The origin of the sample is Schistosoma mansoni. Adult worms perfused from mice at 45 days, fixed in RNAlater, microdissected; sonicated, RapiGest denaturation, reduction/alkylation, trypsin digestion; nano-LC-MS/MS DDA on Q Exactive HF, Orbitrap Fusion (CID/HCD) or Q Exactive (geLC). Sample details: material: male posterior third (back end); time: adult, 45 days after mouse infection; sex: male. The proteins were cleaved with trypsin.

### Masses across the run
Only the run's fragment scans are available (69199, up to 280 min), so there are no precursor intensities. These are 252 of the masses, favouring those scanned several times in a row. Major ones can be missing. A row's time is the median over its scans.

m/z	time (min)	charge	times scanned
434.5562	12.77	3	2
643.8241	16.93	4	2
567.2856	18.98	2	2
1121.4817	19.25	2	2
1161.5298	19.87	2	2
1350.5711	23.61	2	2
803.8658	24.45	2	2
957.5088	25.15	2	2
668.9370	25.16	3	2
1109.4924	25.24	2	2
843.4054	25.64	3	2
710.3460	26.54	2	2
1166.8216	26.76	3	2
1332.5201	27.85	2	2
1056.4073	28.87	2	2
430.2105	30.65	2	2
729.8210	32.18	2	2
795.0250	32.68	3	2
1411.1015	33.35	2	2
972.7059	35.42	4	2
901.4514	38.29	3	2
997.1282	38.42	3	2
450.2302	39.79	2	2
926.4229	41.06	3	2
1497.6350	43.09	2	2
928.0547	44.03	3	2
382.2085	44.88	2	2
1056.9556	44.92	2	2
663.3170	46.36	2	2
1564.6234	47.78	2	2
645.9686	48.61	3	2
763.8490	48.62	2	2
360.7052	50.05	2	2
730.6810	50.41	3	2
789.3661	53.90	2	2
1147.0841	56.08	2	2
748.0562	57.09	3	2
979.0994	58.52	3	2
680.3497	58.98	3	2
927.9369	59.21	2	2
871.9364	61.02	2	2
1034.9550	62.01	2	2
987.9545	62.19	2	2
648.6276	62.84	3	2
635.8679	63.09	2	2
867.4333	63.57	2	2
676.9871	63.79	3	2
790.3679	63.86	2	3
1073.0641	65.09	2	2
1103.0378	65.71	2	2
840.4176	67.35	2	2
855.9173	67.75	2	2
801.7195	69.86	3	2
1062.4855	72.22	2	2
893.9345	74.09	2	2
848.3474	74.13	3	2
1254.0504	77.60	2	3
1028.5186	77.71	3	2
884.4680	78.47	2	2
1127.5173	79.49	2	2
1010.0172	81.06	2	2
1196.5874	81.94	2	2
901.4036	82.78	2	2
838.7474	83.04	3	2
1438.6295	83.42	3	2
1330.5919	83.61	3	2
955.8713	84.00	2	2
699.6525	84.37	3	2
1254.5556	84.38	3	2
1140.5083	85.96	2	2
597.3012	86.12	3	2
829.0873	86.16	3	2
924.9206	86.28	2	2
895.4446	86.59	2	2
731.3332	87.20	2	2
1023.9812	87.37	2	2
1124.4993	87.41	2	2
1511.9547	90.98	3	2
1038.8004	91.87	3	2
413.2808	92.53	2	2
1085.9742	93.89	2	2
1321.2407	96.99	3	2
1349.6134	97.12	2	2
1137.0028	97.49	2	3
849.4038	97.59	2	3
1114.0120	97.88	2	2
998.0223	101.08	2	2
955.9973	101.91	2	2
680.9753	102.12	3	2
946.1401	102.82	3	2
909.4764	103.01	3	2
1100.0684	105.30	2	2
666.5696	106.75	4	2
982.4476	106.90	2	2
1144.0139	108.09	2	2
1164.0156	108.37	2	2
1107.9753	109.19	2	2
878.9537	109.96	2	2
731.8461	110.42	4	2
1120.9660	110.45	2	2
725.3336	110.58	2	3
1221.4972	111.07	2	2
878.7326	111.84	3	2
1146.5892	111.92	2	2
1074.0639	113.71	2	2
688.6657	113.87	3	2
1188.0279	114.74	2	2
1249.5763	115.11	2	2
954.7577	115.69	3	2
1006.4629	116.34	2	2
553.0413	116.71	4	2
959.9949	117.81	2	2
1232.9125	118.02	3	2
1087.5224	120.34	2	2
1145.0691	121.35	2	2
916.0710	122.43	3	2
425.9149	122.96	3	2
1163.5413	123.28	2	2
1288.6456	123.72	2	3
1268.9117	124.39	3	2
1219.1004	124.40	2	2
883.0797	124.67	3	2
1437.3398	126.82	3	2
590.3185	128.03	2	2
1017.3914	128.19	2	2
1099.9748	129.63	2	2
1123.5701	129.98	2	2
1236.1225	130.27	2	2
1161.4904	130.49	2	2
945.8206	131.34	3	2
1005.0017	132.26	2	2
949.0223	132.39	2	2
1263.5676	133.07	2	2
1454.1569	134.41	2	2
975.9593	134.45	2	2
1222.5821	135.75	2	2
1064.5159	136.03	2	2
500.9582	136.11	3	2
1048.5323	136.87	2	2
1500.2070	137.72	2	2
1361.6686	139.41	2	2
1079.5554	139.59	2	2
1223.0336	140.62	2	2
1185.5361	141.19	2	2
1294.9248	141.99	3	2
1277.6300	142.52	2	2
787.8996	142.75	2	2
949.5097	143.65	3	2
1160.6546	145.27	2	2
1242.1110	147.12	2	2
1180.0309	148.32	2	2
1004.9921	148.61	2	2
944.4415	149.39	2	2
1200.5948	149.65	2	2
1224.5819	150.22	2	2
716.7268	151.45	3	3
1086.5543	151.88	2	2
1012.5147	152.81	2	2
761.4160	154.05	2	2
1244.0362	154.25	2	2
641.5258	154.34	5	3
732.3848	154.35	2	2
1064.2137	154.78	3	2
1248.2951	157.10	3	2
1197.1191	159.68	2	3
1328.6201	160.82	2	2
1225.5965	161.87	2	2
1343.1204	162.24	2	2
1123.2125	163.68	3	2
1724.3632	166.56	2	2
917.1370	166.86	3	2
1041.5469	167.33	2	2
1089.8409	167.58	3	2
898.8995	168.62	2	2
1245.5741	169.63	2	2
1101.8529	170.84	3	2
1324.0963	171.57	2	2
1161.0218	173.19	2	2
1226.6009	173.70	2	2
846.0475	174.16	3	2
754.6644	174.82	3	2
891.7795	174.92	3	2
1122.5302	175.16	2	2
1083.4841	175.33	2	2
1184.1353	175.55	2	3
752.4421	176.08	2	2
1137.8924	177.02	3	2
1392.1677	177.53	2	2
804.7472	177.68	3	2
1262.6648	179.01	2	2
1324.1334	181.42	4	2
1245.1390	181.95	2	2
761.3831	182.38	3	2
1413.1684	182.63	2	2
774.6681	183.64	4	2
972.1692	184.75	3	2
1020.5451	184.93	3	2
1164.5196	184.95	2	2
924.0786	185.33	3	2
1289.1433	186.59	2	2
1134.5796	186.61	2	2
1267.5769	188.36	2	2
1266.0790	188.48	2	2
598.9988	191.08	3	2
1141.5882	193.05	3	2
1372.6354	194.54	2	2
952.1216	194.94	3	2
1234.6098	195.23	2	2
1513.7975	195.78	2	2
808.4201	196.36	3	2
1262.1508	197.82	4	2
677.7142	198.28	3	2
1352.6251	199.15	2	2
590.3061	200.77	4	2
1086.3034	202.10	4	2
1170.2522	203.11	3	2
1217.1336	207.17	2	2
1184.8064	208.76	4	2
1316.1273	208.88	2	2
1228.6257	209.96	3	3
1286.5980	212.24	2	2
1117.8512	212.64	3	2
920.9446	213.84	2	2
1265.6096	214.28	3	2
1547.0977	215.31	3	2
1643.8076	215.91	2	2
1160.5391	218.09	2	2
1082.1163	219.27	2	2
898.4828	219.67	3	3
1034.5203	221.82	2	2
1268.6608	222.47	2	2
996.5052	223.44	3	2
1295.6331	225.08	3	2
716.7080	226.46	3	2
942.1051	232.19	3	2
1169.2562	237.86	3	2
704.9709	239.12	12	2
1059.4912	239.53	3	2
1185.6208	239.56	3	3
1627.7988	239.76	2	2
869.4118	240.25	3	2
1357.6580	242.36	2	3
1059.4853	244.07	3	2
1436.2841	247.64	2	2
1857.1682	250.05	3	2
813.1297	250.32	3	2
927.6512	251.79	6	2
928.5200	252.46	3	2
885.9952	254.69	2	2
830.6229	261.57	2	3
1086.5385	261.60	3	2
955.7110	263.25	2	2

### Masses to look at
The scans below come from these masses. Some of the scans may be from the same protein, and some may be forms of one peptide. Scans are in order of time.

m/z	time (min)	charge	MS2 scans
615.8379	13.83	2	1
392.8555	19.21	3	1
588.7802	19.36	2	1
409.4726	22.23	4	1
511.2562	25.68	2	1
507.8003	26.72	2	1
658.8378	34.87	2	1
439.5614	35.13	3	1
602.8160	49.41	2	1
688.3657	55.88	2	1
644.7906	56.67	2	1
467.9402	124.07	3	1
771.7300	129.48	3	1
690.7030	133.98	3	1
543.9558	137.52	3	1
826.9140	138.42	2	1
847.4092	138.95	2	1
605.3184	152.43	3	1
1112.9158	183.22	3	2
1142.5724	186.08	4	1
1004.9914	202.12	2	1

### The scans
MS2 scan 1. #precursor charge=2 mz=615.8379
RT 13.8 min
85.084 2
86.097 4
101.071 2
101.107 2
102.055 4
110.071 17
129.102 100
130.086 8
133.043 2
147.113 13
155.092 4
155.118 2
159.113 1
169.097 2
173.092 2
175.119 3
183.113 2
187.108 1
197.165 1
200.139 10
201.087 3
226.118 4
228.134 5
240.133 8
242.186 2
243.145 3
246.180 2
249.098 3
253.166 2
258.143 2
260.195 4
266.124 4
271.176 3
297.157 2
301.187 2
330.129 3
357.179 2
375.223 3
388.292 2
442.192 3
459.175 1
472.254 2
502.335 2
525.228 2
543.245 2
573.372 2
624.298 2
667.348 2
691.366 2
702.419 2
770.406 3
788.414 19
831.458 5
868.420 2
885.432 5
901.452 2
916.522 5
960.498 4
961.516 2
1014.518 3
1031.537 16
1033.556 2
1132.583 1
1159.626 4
Fragment assignments: 147.113 is y1 | 260.195 is y2 | 388.292 is y3 | 502.335 is y4 | 573.372 is y5 | 702.419 is y6 | 831.458 is y7 | 960.498 is y8 | 1031.537 is y9 | 1159.626 is y10 | 200.139 is b2 | 271.176 is b3 | 129.102 is y1-H2O | 130.086 is y1-NH3 | 242.186 is y2-H2O | 1014.518 is y9-NH3 | 183.113 is b2-NH3 | 253.166 is b3-H2O | 330.129 is internal AEE | 459.175 is internal AEEE | 86.097 is imm L/I | 101.107 is imm K | 102.055 is imm E
Peptide: AKAEEEANKLK
Chance of being right: 99%
Source protein: Putative p30 dbc protein (G4VSY1)
Probable second peptide in the scan: VSEKPSQETVK, 2+, precursor 616.33. Ions: 187.108 is b2 | 246.180 is y2 | 691.366 is y6 | 788.414 is y7 | 885.432 is b8 | 1132.583 is y10

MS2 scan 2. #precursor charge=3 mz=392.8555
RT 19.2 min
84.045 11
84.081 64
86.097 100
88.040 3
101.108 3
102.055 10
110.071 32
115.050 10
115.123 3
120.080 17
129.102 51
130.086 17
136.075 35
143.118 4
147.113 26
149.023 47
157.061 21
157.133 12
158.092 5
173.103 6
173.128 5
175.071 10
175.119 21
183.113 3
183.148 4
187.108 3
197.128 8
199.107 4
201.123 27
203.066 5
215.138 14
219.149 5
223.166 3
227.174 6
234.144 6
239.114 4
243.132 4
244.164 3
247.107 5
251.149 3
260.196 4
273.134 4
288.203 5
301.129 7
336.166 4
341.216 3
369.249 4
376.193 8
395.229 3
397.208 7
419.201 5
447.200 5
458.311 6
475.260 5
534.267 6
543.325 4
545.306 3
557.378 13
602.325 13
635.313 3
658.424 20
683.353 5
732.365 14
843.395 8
Fragment assignments: 147.113 is y1 | 234.144 is y2 | 397.208 is y3 | 199.107 is y3^2 | 534.267 is y4 | 635.313 is y5 | 732.365 is y6 | 203.066 is b2 | 129.102 is y1-H2O | 130.086 is y1-NH3 | 843.395 is y7-H2O | 175.071 is a2 | 336.166 is internal PTH | 84.045 is imm E-H2O | 84.081 is imm K-NH3 | 86.097 is imm L/I | 88.040 is imm D | 101.108 is imm K | 102.055 is imm E | 110.071 is imm H | 136.075 is imm Y
Peptide: SDIEPTHYSK
Chance of being right: 99%
Source protein: Putative p30 dbc protein (G4VSY1)

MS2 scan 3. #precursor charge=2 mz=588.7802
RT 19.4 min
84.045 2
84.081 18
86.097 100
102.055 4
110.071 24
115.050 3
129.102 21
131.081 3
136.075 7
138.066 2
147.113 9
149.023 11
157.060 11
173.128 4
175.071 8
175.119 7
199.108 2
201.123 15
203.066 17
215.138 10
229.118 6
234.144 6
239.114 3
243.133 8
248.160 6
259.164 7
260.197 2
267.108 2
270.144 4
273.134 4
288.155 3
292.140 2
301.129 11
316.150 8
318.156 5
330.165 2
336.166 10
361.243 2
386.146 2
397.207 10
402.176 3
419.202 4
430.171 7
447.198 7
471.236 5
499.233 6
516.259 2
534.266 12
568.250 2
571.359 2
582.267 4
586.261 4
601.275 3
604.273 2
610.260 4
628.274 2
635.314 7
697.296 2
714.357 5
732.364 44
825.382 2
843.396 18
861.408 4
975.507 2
The same neutral mass as scan 2, at another charge and at about the same time. Shared peaks include scan 2's b2, y1, y2, y3, y4, y5 and y6.
Fragment assignments: 147.113 is y1 | 234.144 is y2 | 397.207 is y3 | 534.266 is y4 | 635.314 is y5 | 732.364 is y6 | 861.408 is y7 | 203.066 is b2 | 316.150 is b3 | 129.102 is y1-H2O | 516.259 is y4-H2O | 714.357 is y6-H2O | 843.396 is y7-H2O | 175.071 is a2 | 288.155 is a3 | 199.108 is internal PT | 201.123 is internal DI-CO | 215.138 is internal IE-CO | 229.118 is internal DI | 239.114 is internal TH | 243.133 is internal IE | 273.134 is internal HY-CO | 301.129 is internal HY | 318.156 is internal PTH-H2O | 336.166 is internal PTH | 402.176 is internal THY | 586.261 is internal PTHYS | 84.045 is imm E-H2O | 84.081 is imm K-NH3 | 86.097 is imm L/I | 102.055 is imm E | 110.071 is imm H | 136.075 is imm Y
Peptide: SDIEPTHYSK
Chance of being right: 99%
Source protein: Putative p30 dbc protein (G4VSY1)

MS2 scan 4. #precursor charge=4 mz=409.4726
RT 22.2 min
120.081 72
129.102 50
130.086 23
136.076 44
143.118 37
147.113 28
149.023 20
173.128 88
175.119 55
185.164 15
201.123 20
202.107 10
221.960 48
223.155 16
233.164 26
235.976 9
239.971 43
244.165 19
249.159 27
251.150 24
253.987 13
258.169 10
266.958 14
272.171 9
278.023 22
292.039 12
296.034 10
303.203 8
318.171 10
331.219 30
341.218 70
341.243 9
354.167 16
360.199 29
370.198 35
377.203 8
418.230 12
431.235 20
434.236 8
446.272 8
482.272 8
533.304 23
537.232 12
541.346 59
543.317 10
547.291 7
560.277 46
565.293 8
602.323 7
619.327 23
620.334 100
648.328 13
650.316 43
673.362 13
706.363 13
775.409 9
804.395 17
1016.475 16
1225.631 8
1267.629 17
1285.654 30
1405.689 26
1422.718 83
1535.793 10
Fragment assignments: 175.119 is y1 | 331.219 is y2 | 547.291 is y4 | 804.395 is y6 | 1016.475 is y8 | 1285.654 is y10 | 1422.718 is y11 | 1535.793 is y12 | 1405.689 is y11-NH3 | 185.164 is a2
Peptide: VIHLRPDQETDRR
Chance of being right: 99%
Source protein: Eukaryotic peptide chain release factor subunit 1 (G4LVG1)

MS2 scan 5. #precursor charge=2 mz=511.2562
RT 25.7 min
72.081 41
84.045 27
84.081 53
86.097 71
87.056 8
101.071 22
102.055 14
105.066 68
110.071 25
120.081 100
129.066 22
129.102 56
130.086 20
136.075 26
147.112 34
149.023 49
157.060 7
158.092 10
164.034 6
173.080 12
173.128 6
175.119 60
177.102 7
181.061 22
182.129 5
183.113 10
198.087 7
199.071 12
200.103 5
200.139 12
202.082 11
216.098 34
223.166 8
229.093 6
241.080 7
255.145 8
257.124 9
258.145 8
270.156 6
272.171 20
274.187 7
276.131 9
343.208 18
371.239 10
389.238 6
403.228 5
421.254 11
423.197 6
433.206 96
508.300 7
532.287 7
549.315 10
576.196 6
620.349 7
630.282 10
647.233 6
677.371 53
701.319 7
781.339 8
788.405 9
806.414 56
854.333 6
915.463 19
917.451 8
Fragment assignments: 175.119 is y1 | 274.187 is y2 | 421.254 is y3 | 549.315 is y4 | 620.349 is y5 | 677.371 is y6 | 806.414 is y7 | 216.098 is b2 | 158.092 is y1-NH3 | 532.287 is y4-NH3 | 788.405 is y7-H2O | 917.451 is y8-NH3 | 198.087 is b2-H2O | 199.071 is b2-NH3 | 257.124 is internal GAQ | 72.081 is imm V | 84.045 is imm E-H2O | 101.071 is imm Q | 102.055 is imm E | 120.081 is imm F
Peptide: SQEGAQFVR
Chance of being right: 99%
Source protein: Eukaryotic peptide chain release factor subunit 1 (G4LVG1)

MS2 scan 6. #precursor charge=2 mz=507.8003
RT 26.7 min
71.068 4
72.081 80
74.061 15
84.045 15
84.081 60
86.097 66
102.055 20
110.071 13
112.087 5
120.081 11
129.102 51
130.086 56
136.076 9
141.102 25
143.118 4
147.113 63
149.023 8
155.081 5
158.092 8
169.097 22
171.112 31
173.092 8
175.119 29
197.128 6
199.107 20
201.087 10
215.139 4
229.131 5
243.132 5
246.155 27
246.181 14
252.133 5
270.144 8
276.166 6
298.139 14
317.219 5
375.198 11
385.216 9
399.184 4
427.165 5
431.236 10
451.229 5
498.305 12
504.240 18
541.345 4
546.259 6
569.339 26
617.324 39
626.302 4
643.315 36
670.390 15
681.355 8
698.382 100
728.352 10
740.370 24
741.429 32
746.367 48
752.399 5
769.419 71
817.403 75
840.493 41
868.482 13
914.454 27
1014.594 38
Fragment assignments: 147.113 is y1 | 246.181 is y2 | 317.219 is y3 | 385.216 is b3 | 498.305 is b4 | 569.339 is b5 | 698.382 is b6 | 769.419 is b7 | 868.482 is b8 | 129.102 is y1-H2O | 130.086 is y1-NH3 | 276.166 is b5-H2O^2 | 681.355 is b6-NH3 | 752.399 is b7-NH3 | 541.345 is a5 | 670.390 is a6 | 741.429 is a7 | 840.493 is a8 | 1014.594 is parent | 143.118 is internal AV-CO | 171.112 is internal AV | 173.092 is internal AE-CO | 201.087 is internal AE | 215.139 is internal EL-CO | 243.132 is internal EL | 72.081 is imm V | 84.045 is imm E-H2O | 84.081 is imm K-NH3 | 86.097 is imm L/I | 102.055 is imm E | 112.087 is imm R-NH3
Peptide: RVELAEAVK
Chance of being right: 99%
Source protein: Putative p30 dbc protein (G4VSY1)

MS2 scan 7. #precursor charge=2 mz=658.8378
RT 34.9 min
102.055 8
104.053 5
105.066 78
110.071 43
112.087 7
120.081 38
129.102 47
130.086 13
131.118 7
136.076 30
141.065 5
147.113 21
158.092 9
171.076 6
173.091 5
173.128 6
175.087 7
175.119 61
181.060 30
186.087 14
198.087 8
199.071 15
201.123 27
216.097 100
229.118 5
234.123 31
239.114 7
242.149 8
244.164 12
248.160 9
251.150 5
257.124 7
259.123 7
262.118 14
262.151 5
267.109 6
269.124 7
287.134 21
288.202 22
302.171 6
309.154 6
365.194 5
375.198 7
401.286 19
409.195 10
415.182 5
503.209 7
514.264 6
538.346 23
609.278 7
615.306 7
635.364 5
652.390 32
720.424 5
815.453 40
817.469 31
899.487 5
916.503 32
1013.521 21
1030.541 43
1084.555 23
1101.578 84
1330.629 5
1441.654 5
Fragment assignments: 175.119 is y1 | 288.202 is y2 | 401.286 is y3 | 538.346 is y4 | 652.390 is y5 | 815.453 is y6 | 916.503 is y7 | 1030.541 is y8 | 1101.578 is y9 | 216.097 is b2 | 287.134 is b3 | 158.092 is y1-NH3 | 635.364 is y5-NH3 | 1013.521 is y8-NH3 | 1084.555 is y9-NH3 | 198.087 is b2-H2O | 199.071 is b2-NH3 | 269.124 is b3-H2O | 186.087 is internal AN | 251.150 is internal HL | 365.194 is internal NHL | 110.071 is imm H | 112.087 is imm R-NH3 | 136.076 is imm Y
Peptide: SQANTYNHLLR
Chance of being right: 99%
Source protein: Putative p30 dbc protein (G4VSY1)

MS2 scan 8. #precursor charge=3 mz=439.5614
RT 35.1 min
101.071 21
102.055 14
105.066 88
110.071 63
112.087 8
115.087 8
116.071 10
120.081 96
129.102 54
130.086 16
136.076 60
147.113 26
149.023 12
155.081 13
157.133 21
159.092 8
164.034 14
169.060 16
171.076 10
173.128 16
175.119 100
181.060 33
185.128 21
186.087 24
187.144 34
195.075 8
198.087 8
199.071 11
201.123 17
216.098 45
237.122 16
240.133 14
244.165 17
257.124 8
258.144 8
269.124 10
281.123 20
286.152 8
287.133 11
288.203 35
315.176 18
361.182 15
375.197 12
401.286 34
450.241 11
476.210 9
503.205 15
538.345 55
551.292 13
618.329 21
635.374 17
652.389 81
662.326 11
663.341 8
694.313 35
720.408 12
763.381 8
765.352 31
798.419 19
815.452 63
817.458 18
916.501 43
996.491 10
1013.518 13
The same neutral mass as scan 7, at another charge and at about the same time. Shared peaks include that scan's b3, y1, y2, y3, y4, y5, y6 and y7.
Fragment assignments: 175.119 is y1 | 288.203 is y2 | 401.286 is y3 | 538.345 is y4 | 652.389 is y5 | 815.452 is y6 | 916.501 is y7 | 551.292 is y9^2 | 216.098 is b2 | 287.133 is b3 | 798.419 is y6-NH3 | 450.241 is y7-NH3^2 | 1013.518 is y8-NH3 | 198.087 is b2-H2O | 199.071 is b2-NH3 | 269.124 is b3-H2O | 186.087 is internal AN | 101.071 is imm Q | 110.071 is imm H | 112.087 is imm R-NH3 | 136.076 is imm Y
Peptide: SQANTYNHLLR
Chance of being right: 99%
Source protein: Putative p30 dbc protein (G4VSY1)
Probable second peptide in the scan: IAAFDADR, 2+, precursor 439.72. Ions: 185.128 is b2 | 361.182 is y3 | 476.210 is y4 | 694.313 is y6 | 765.352 is y7

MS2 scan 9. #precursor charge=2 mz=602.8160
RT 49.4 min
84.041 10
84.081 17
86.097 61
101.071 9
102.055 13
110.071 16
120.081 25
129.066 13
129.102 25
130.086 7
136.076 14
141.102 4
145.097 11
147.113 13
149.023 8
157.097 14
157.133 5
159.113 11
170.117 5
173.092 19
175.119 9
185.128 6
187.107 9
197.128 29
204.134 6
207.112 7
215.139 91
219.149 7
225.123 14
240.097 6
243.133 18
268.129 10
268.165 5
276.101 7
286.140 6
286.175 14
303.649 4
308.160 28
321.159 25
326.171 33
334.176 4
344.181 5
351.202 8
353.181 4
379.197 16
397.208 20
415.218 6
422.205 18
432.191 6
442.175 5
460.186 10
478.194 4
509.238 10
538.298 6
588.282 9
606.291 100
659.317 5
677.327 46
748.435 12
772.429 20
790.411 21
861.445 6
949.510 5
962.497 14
Fragment assignments: 175.119 is y1 | 677.327 is y5 | 790.411 is y6 | 215.139 is b2 | 286.175 is b3 | 415.218 is b4 | 659.317 is y5-H2O | 197.128 is b2-H2O | 268.165 is b3-H2O | 397.208 is b4-H2O | 86.097 is imm L/I | 102.055 is imm E
Peptide: TLAEIEEMLR
Chance of being right: 99%
Source protein: Pcd6 interacting protein-related (A0A3Q0KIV8)

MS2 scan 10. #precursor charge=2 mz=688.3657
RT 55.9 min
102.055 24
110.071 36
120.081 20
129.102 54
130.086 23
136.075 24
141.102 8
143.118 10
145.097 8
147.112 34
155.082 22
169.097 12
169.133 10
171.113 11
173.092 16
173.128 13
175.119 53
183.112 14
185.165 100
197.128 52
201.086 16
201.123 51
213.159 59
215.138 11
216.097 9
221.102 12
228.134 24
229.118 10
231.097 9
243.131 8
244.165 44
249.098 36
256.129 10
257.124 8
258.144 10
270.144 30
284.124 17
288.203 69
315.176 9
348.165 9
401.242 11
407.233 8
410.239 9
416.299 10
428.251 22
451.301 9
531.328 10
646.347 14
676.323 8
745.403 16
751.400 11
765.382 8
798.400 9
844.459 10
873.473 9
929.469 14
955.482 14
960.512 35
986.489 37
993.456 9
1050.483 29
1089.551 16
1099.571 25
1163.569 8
Fragment assignments: 147.112 is y1 | 407.233 is y3 | 765.382 is y6 | 993.456 is y9 | 1050.483 is y10 | 1163.569 is y11 | 213.159 is b2 | 129.102 is y1-H2O | 130.086 is y1-NH3 | 929.469 is y9-CH4SO | 986.489 is y10-CH4SO | 1099.571 is y11-CH4SO | 185.165 is a2 | 228.134 is internal LGG | 102.055 is imm E
Peptide: IVLGGGNTEQM(+15.99)LK
Chance of being right: 99%
Source protein: Putative p30 dbc protein (G4VSY1)

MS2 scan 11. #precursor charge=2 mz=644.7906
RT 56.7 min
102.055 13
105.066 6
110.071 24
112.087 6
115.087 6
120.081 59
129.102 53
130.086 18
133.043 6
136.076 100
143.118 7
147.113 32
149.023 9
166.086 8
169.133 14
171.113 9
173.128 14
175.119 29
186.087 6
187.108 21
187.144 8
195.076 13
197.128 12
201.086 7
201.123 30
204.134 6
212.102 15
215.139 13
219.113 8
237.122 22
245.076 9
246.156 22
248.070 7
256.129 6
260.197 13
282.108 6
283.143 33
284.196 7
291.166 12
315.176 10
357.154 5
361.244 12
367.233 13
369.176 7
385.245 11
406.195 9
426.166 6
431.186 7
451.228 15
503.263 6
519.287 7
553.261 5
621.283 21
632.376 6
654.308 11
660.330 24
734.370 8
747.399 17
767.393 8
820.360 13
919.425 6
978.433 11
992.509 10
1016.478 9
Fragment assignments: 147.113 is y1 | 204.134 is y2 | 291.166 is y3 | 406.195 is y4 | 621.283 is y6 | 734.370 is y7 | 978.433 is y9 | 426.166 is b3 | 129.102 is y1-H2O | 130.086 is y1-NH3 | 187.108 is y2-NH3 | 283.143 is a2 | 102.055 is imm E | 120.081 is imm F | 136.076 is imm Y
Peptide: YFDEISQDSGK
Chance of being right: 99%
Source protein: Eukaryotic peptide chain release factor subunit 1 (G4LVG1)

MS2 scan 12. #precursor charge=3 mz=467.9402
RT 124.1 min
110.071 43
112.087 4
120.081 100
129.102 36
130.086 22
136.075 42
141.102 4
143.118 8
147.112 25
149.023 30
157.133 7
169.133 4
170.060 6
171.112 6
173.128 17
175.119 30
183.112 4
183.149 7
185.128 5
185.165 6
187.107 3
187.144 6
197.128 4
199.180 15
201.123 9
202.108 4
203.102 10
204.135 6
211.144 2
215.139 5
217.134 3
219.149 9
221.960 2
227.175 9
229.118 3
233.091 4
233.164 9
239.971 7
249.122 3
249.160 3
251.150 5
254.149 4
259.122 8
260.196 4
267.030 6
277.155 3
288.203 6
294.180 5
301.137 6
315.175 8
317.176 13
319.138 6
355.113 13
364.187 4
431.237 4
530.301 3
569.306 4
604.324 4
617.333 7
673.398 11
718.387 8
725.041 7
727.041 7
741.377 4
Fragment assignments: 175.119 is y1 | 431.237 is y3 | 530.301 is y4 | 617.333 is y5 | 718.387 is y6 | 201.123 is b2 | 183.112 is b2-H2O | 173.128 is a2 | 112.087 is imm R-NH3
Peptide: LSVLSAITSVQQR
Chance of being right: 90%
Source protein: Eukaryotic peptide chain release factor subunit 1 (G4LVG1)

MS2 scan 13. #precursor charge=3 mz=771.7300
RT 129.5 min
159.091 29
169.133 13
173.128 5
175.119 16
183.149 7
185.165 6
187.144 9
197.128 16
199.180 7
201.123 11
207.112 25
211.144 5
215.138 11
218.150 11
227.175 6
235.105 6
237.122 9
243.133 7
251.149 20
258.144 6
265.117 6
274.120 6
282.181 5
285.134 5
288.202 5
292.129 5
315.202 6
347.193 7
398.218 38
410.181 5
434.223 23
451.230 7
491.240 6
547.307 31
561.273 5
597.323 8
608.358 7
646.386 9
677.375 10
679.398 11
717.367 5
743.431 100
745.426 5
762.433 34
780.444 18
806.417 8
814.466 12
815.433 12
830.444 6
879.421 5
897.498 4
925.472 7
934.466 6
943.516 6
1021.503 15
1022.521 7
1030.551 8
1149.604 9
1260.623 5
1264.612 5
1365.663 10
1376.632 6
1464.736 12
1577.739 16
Against scan 5, this peptide measures about 1291.67 Da heavier. Shared peaks include that scan's y1, y6 and y7.
Fragment assignments: 175.119 is y1 | 677.375 is y6 | 806.417 is y7 | 934.466 is y8 | 1021.503 is y9 | 1149.604 is y10 | 1264.612 is y11 | 1365.663 is y12 | 1464.736 is y13 | 235.105 is b2 | 292.129 is b3 | 274.120 is b3-H2O | 207.112 is a2
Peptide: SFGTTLEIVTDKSQEGAQFVR
Chance of being right: 99%
Source protein: Eukaryotic peptide chain release factor subunit 1 (G4LVG1)

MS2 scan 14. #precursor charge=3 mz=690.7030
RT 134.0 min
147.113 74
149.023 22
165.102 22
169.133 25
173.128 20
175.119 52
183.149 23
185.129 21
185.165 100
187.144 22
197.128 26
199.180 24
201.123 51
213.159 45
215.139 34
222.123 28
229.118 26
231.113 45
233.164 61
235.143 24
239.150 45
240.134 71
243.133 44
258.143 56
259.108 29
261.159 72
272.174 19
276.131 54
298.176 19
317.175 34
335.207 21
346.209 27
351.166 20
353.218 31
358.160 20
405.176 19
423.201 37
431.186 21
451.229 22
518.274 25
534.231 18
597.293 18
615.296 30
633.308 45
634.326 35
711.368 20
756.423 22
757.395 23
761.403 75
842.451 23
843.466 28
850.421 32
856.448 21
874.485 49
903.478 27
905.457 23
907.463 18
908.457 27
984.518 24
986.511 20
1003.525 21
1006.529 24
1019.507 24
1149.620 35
Fragment assignments: 147.113 is y1 | 633.308 is y5 | 761.403 is y6 | 874.485 is y7 | 1149.620 is y9 | 907.463 is y14^2 | 258.143 is y2-H2O | 615.296 is y5-H2O | 239.150 is b2-H2O | 240.134 is b2-NH3 | 353.218 is b3-NH3 | 903.478 is b7-H2O | 358.160 is internal DEL | 405.176 is internal EFQ | 423.201 is internal FQF
Peptide: QKLEFQFFQIKDELEK
Chance of being right: 90%
Source protein: Putative p30 dbc protein (G4VSY1)

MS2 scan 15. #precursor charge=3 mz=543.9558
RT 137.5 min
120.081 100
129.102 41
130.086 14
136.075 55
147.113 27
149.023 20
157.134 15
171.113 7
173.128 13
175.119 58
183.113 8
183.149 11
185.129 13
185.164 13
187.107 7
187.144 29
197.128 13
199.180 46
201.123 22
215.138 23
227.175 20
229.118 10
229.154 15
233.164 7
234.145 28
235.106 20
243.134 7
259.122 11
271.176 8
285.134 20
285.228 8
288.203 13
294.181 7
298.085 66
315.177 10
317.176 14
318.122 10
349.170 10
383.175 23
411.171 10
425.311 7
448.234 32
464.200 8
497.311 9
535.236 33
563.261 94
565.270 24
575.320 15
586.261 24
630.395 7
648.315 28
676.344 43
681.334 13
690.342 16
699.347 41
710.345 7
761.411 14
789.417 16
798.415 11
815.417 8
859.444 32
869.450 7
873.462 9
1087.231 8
Fragment assignments: 147.113 is y1 | 234.145 is y2 | 349.170 is y3 | 464.200 is y4 | 535.236 is y5 | 648.315 is y6 | 761.411 is y7 | 285.134 is b2 | 586.261 is b5 | 699.347 is b6 | 798.415 is b7 | 869.450 is b8 | 129.102 is y1-H2O | 130.086 is y1-NH3 | 815.417 is y8-NH3 | 681.334 is b6-H2O | 120.081 is imm F
Peptide: FHTEALVALLADDSK
Chance of being right: 99%
Source protein: Eukaryotic peptide chain release factor subunit 1 (G4LVG1)

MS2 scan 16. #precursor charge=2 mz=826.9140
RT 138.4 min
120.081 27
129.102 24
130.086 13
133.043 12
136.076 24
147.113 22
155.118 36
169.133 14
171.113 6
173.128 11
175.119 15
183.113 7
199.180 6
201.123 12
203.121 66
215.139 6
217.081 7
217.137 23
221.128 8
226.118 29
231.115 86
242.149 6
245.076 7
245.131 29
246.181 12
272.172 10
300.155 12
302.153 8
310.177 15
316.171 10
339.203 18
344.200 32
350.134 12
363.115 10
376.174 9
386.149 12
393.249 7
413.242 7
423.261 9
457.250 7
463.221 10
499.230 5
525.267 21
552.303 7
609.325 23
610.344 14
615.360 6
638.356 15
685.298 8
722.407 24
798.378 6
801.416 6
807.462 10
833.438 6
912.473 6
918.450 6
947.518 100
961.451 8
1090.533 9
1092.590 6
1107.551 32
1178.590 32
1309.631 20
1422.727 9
Fragment assignments: 147.113 is y1 | 310.177 is y2 | 423.261 is y3 | 552.303 is y4 | 609.325 is y5 | 722.407 is y6 | 947.518 is y8 | 1107.551 is y9 | 1178.590 is y10 | 1309.631 is y11 | 1422.727 is y12 | 231.115 is b2 | 344.200 is b3 | 129.102 is y1-H2O | 130.086 is y1-NH3 | 833.438 is y7-NH3 | 1090.533 is y9-NH3 | 203.121 is a2 | 171.113 is internal LG | 217.137 is internal ML-CO | 226.118 is internal PQ | 242.149 is internal QL | 245.131 is internal ML | 300.155 is internal LGE | 316.171 is internal LMA | 339.203 is internal PQL | 363.115 is internal MAC(+57.02) | 376.174 is internal MLM | 386.149 is internal C(+57.02)PQ | 413.242 is internal LGEL | 463.221 is internal GELY | 499.230 is internal C(+57.02)PQL | 525.267 is internal PQLGE | 638.356 is internal PQLGEL | 133.043 is imm C(cam) | 136.076 is imm Y
Peptide: VMLMAC(+57.02)PQLGELYK
Chance of being right: 99%
Source protein: Putative p30 dbc protein (G4VSY1)

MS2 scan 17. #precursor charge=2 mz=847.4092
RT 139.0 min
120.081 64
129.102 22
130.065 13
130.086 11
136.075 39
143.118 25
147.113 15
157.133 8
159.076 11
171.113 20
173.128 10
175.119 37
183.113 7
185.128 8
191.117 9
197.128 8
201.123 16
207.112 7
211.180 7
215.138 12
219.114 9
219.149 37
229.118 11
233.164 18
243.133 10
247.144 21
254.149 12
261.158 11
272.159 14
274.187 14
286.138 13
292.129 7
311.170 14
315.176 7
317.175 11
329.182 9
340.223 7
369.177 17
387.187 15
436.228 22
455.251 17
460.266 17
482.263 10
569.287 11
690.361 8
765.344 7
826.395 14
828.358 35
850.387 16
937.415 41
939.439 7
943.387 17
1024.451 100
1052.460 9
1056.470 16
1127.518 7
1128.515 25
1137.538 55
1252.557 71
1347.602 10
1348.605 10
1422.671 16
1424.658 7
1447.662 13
Fragment assignments: 175.119 is y1 | 274.187 is y2 | 460.266 is y3 | 690.361 is y5 | 850.387 is y6 | 937.415 is y7 | 1024.451 is y8 | 1137.538 is y9 | 1252.557 is y10 | 1422.671 is y12 | 171.113 is b2 | 272.159 is b3 | 329.182 is b4 | 1348.605 is y11-NH3 | 254.149 is b3-H2O | 311.170 is b4-H2O | 143.118 is a2 | 159.076 is internal TG | 173.128 is internal LS-CO | 183.113 is internal LS-H2O | 197.128 is internal LT-H2O | 201.123 is internal LS | 215.138 is internal LT | 229.118 is internal LD | 286.138 is internal GLD | 387.187 is internal TGLD
Peptide: GLTGLDLSSC(+57.02)TEWVR
Chance of being right: 90%
Source protein: Putative p30 dbc protein (G4VSY1)

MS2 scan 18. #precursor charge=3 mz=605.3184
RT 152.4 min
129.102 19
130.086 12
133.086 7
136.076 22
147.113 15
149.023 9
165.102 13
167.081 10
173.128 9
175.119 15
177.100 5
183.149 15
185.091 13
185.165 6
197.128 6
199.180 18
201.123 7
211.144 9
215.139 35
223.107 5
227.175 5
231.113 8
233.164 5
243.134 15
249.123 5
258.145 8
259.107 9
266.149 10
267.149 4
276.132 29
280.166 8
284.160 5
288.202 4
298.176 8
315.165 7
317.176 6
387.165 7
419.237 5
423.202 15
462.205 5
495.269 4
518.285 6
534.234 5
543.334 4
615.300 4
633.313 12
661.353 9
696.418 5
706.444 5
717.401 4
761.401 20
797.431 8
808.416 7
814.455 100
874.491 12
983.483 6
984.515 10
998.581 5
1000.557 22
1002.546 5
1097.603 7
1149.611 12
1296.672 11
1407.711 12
Against scan 14, this peptide measures about 256.15 Da lighter. The peaks in common include scan 14's y1, y5, y6, y7 and y9.
Fragment assignments: 147.113 is y1 | 518.285 is y4 | 633.313 is y5 | 761.401 is y6 | 874.491 is y7 | 1002.546 is y8 | 1149.611 is y9 | 243.134 is b2 | 1296.672 is b10 | 129.102 is y1-H2O | 130.086 is y1-NH3 | 258.145 is y2-H2O | 615.300 is y5-H2O | 1407.711 is b11-H2O | 215.139 is a2 | 423.202 is internal FQF
Peptide: LEFQFFQIKDELEK
Chance of being right: 99%
Source protein: Putative p30 dbc protein (G4VSY1)
Probable second peptide in the scan: IPSVPIANPFR, 2+, precursor 605.85. Ions: 175.119 is y1 | 211.144 is b2 | 298.176 is b3 | 419.237 is y3 | 717.401 is y6 | 814.455 is y7 | 1000.557 is y9 | 1097.603 is y10

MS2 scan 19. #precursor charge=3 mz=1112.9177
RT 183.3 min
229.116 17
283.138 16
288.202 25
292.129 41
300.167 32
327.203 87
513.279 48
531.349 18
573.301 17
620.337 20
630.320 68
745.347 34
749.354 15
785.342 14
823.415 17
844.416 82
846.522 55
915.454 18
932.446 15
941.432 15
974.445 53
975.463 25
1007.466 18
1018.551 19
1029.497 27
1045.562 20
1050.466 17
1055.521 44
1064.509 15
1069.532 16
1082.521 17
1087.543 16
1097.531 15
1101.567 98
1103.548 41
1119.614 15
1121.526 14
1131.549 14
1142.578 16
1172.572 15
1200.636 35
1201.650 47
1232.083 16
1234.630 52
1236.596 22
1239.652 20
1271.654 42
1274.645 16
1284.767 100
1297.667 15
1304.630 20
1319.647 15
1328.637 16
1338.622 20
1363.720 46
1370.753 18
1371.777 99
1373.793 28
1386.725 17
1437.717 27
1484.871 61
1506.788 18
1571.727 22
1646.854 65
Fragment assignments: 974.445 is y8 | 1087.543 is y9 | 1200.636 is y10 | 1239.652 is b11 | 620.337 is b11^2 | 1386.725 is b12 | 1646.854 is b14 | 1069.532 is y9-H2O | 1201.650 is y10 13C
Peptide: EITSERPEVVVFFIPNAAHLIPSEEQWAK
Chance of being right: 50%
Other possibilities: LLTEYSDGKLQLEPHAAHLLYIANRWER (10%); something unlisted (40%)
Source protein: Putative p30 dbc protein (G4VSY1), if the peptide is right

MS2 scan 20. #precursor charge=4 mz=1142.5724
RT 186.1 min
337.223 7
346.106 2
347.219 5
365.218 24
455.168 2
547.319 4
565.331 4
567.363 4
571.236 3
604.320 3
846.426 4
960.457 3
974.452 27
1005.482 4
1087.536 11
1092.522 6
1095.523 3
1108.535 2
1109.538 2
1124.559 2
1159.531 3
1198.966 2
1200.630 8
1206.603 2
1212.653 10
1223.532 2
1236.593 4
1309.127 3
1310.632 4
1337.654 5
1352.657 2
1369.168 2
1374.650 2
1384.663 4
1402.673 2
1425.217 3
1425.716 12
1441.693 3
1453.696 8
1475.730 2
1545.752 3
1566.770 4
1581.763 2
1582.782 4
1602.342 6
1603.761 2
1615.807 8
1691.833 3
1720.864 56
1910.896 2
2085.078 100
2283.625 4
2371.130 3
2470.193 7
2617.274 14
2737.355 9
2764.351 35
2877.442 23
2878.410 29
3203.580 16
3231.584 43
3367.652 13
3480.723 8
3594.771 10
Fragment assignments: 974.452 is y8 | 1087.536 is y9 | 1200.630 is y10 | 2371.130 is b21 | 2470.193 is b22 | 2617.274 is b23 | 1309.127 is b23^2 | 2764.351 is b24 | 2877.442 is b25 | 1615.807 is b29^2 | 3367.652 is b30 | 3480.723 is b31 | 571.236 is internal PSEEQ | 604.320 is internal PNAAHL
Peptide: APAFTEAEEEREITSERPEVVVFFIPNAAHLIPSEEQWAK
Chance of being right: 60%
Other possibilities: something unlisted (40%)
Source protein: Putative p30 dbc protein (G4VSY1), if the peptide is right
Probable second peptide in the scan: TVPPAVPGITFLSGGQSELDATK, 2+, precursor 1143.10. Ions: 565.331 is b6 | 1005.482 is y10 | 1352.657 is y13 | 1720.864 is y17 | 2085.078 is y21

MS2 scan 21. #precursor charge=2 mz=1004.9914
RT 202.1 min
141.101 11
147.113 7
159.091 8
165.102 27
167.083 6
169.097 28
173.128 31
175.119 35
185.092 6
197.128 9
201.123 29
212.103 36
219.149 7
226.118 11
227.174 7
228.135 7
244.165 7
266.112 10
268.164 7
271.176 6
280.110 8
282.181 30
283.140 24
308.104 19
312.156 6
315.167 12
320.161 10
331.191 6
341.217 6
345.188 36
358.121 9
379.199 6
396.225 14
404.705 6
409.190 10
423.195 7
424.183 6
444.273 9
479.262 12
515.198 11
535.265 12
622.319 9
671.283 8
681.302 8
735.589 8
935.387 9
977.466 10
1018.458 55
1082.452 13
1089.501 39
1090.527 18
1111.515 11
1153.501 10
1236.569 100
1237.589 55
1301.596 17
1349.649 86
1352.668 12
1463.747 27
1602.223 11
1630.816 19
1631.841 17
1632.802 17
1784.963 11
Fragment assignments: 175.119 is y1 | 409.190 is y3 | 671.283 is y5 | 935.387 is y7 | 1082.452 is y8 | 1153.501 is y9 | 201.123 is b2 | 315.167 is b3 | 345.188 is y3-CH4SO | 1018.458 is y8-CH4SO | 1089.501 is y9-CH4SO | 1236.569 is y10-CH4SO | 1349.649 is y11-CH4SO | 1630.816 is y14-CH4SO | 173.128 is a2
Peptide: TVNPALLFAFTYFDM(+15.99)SR
Chance of being right: 90%
Source protein: Putative p30 dbc protein (G4VSY1)

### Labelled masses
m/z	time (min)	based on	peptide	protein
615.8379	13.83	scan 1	AKAEEEANKLK	Putative p30 dbc protein (G4VSY1)
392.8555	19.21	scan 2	SDIEPTHYSK	Putative p30 dbc protein (G4VSY1)
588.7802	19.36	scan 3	SDIEPTHYSK	Putative p30 dbc protein (G4VSY1)
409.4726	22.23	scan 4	VIHLRPDQETDRR	Eukaryotic peptide chain release factor subunit 1 (G4LVG1)
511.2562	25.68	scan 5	SQEGAQFVR	Eukaryotic peptide chain release factor subunit 1 (G4LVG1)
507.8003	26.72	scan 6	RVELAEAVK	Putative p30 dbc protein (G4VSY1)
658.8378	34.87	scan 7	SQANTYNHLLR	Putative p30 dbc protein (G4VSY1)
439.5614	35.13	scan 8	SQANTYNHLLR	Putative p30 dbc protein (G4VSY1)
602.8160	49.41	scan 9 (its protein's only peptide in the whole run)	TLAEIEEMLR	Pcd6 interacting protein-related (A0A3Q0KIV8) (rests on one peptide)
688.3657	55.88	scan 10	IVLGGGNTEQM(+15.99)LK	Putative p30 dbc protein (G4VSY1)
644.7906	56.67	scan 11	YFDEISQDSGK	Eukaryotic peptide chain release factor subunit 1 (G4LVG1)
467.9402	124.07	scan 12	LSVLSAITSVQQR	Eukaryotic peptide chain release factor subunit 1 (G4LVG1)
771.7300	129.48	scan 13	SFGTTLEIVTDKSQEGAQFVR	Eukaryotic peptide chain release factor subunit 1 (G4LVG1)
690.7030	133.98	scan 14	QKLEFQFFQIKDELEK	Putative p30 dbc protein (G4VSY1)
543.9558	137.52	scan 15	FHTEALVALLADDSK	Eukaryotic peptide chain release factor subunit 1 (G4LVG1)
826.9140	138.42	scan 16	VMLMAC(+57.02)PQLGELYK	Putative p30 dbc protein (G4VSY1)
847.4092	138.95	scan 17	GLTGLDLSSC(+57.02)TEWVR	Putative p30 dbc protein (G4VSY1)
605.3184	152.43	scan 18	LEFQFFQIKDELEK	Putative p30 dbc protein (G4VSY1)
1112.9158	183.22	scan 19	EITSERPEVVVFFIPNAAHLIPSEEQWAK (only a guess)	Putative p30 dbc protein (G4VSY1), if the peptide is right
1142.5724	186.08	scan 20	APAFTEAEEEREITSERPEVVVFFIPNAAHLIPSEEQWAK (uncertain)	Putative p30 dbc protein (G4VSY1), if the peptide is right
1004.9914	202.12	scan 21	TVNPALLFAFTYFDM(+15.99)SR	Putative p30 dbc protein (G4VSY1)

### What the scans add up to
- Scans 1, 2, 3, 6, 7, 8, 10, 14, 16, 17, 18 and 21: 10 peptides of Putative p30 dbc protein (G4VSY1). These scans cover residues 201-214, 280-294, 395-404, 617-633, 726-763, 801-811 and 847-857 of its 880 residues. Scans 19 and 20 may belong here too.
- Scans 4, 5, 11, 12, 13 and 15: 6 peptides of Eukaryotic peptide chain release factor subunit 1 (G4LVG1). These scans cover residues 74-86, 136-150, 295-305, 348-360 and 389-409 of its 443 residues.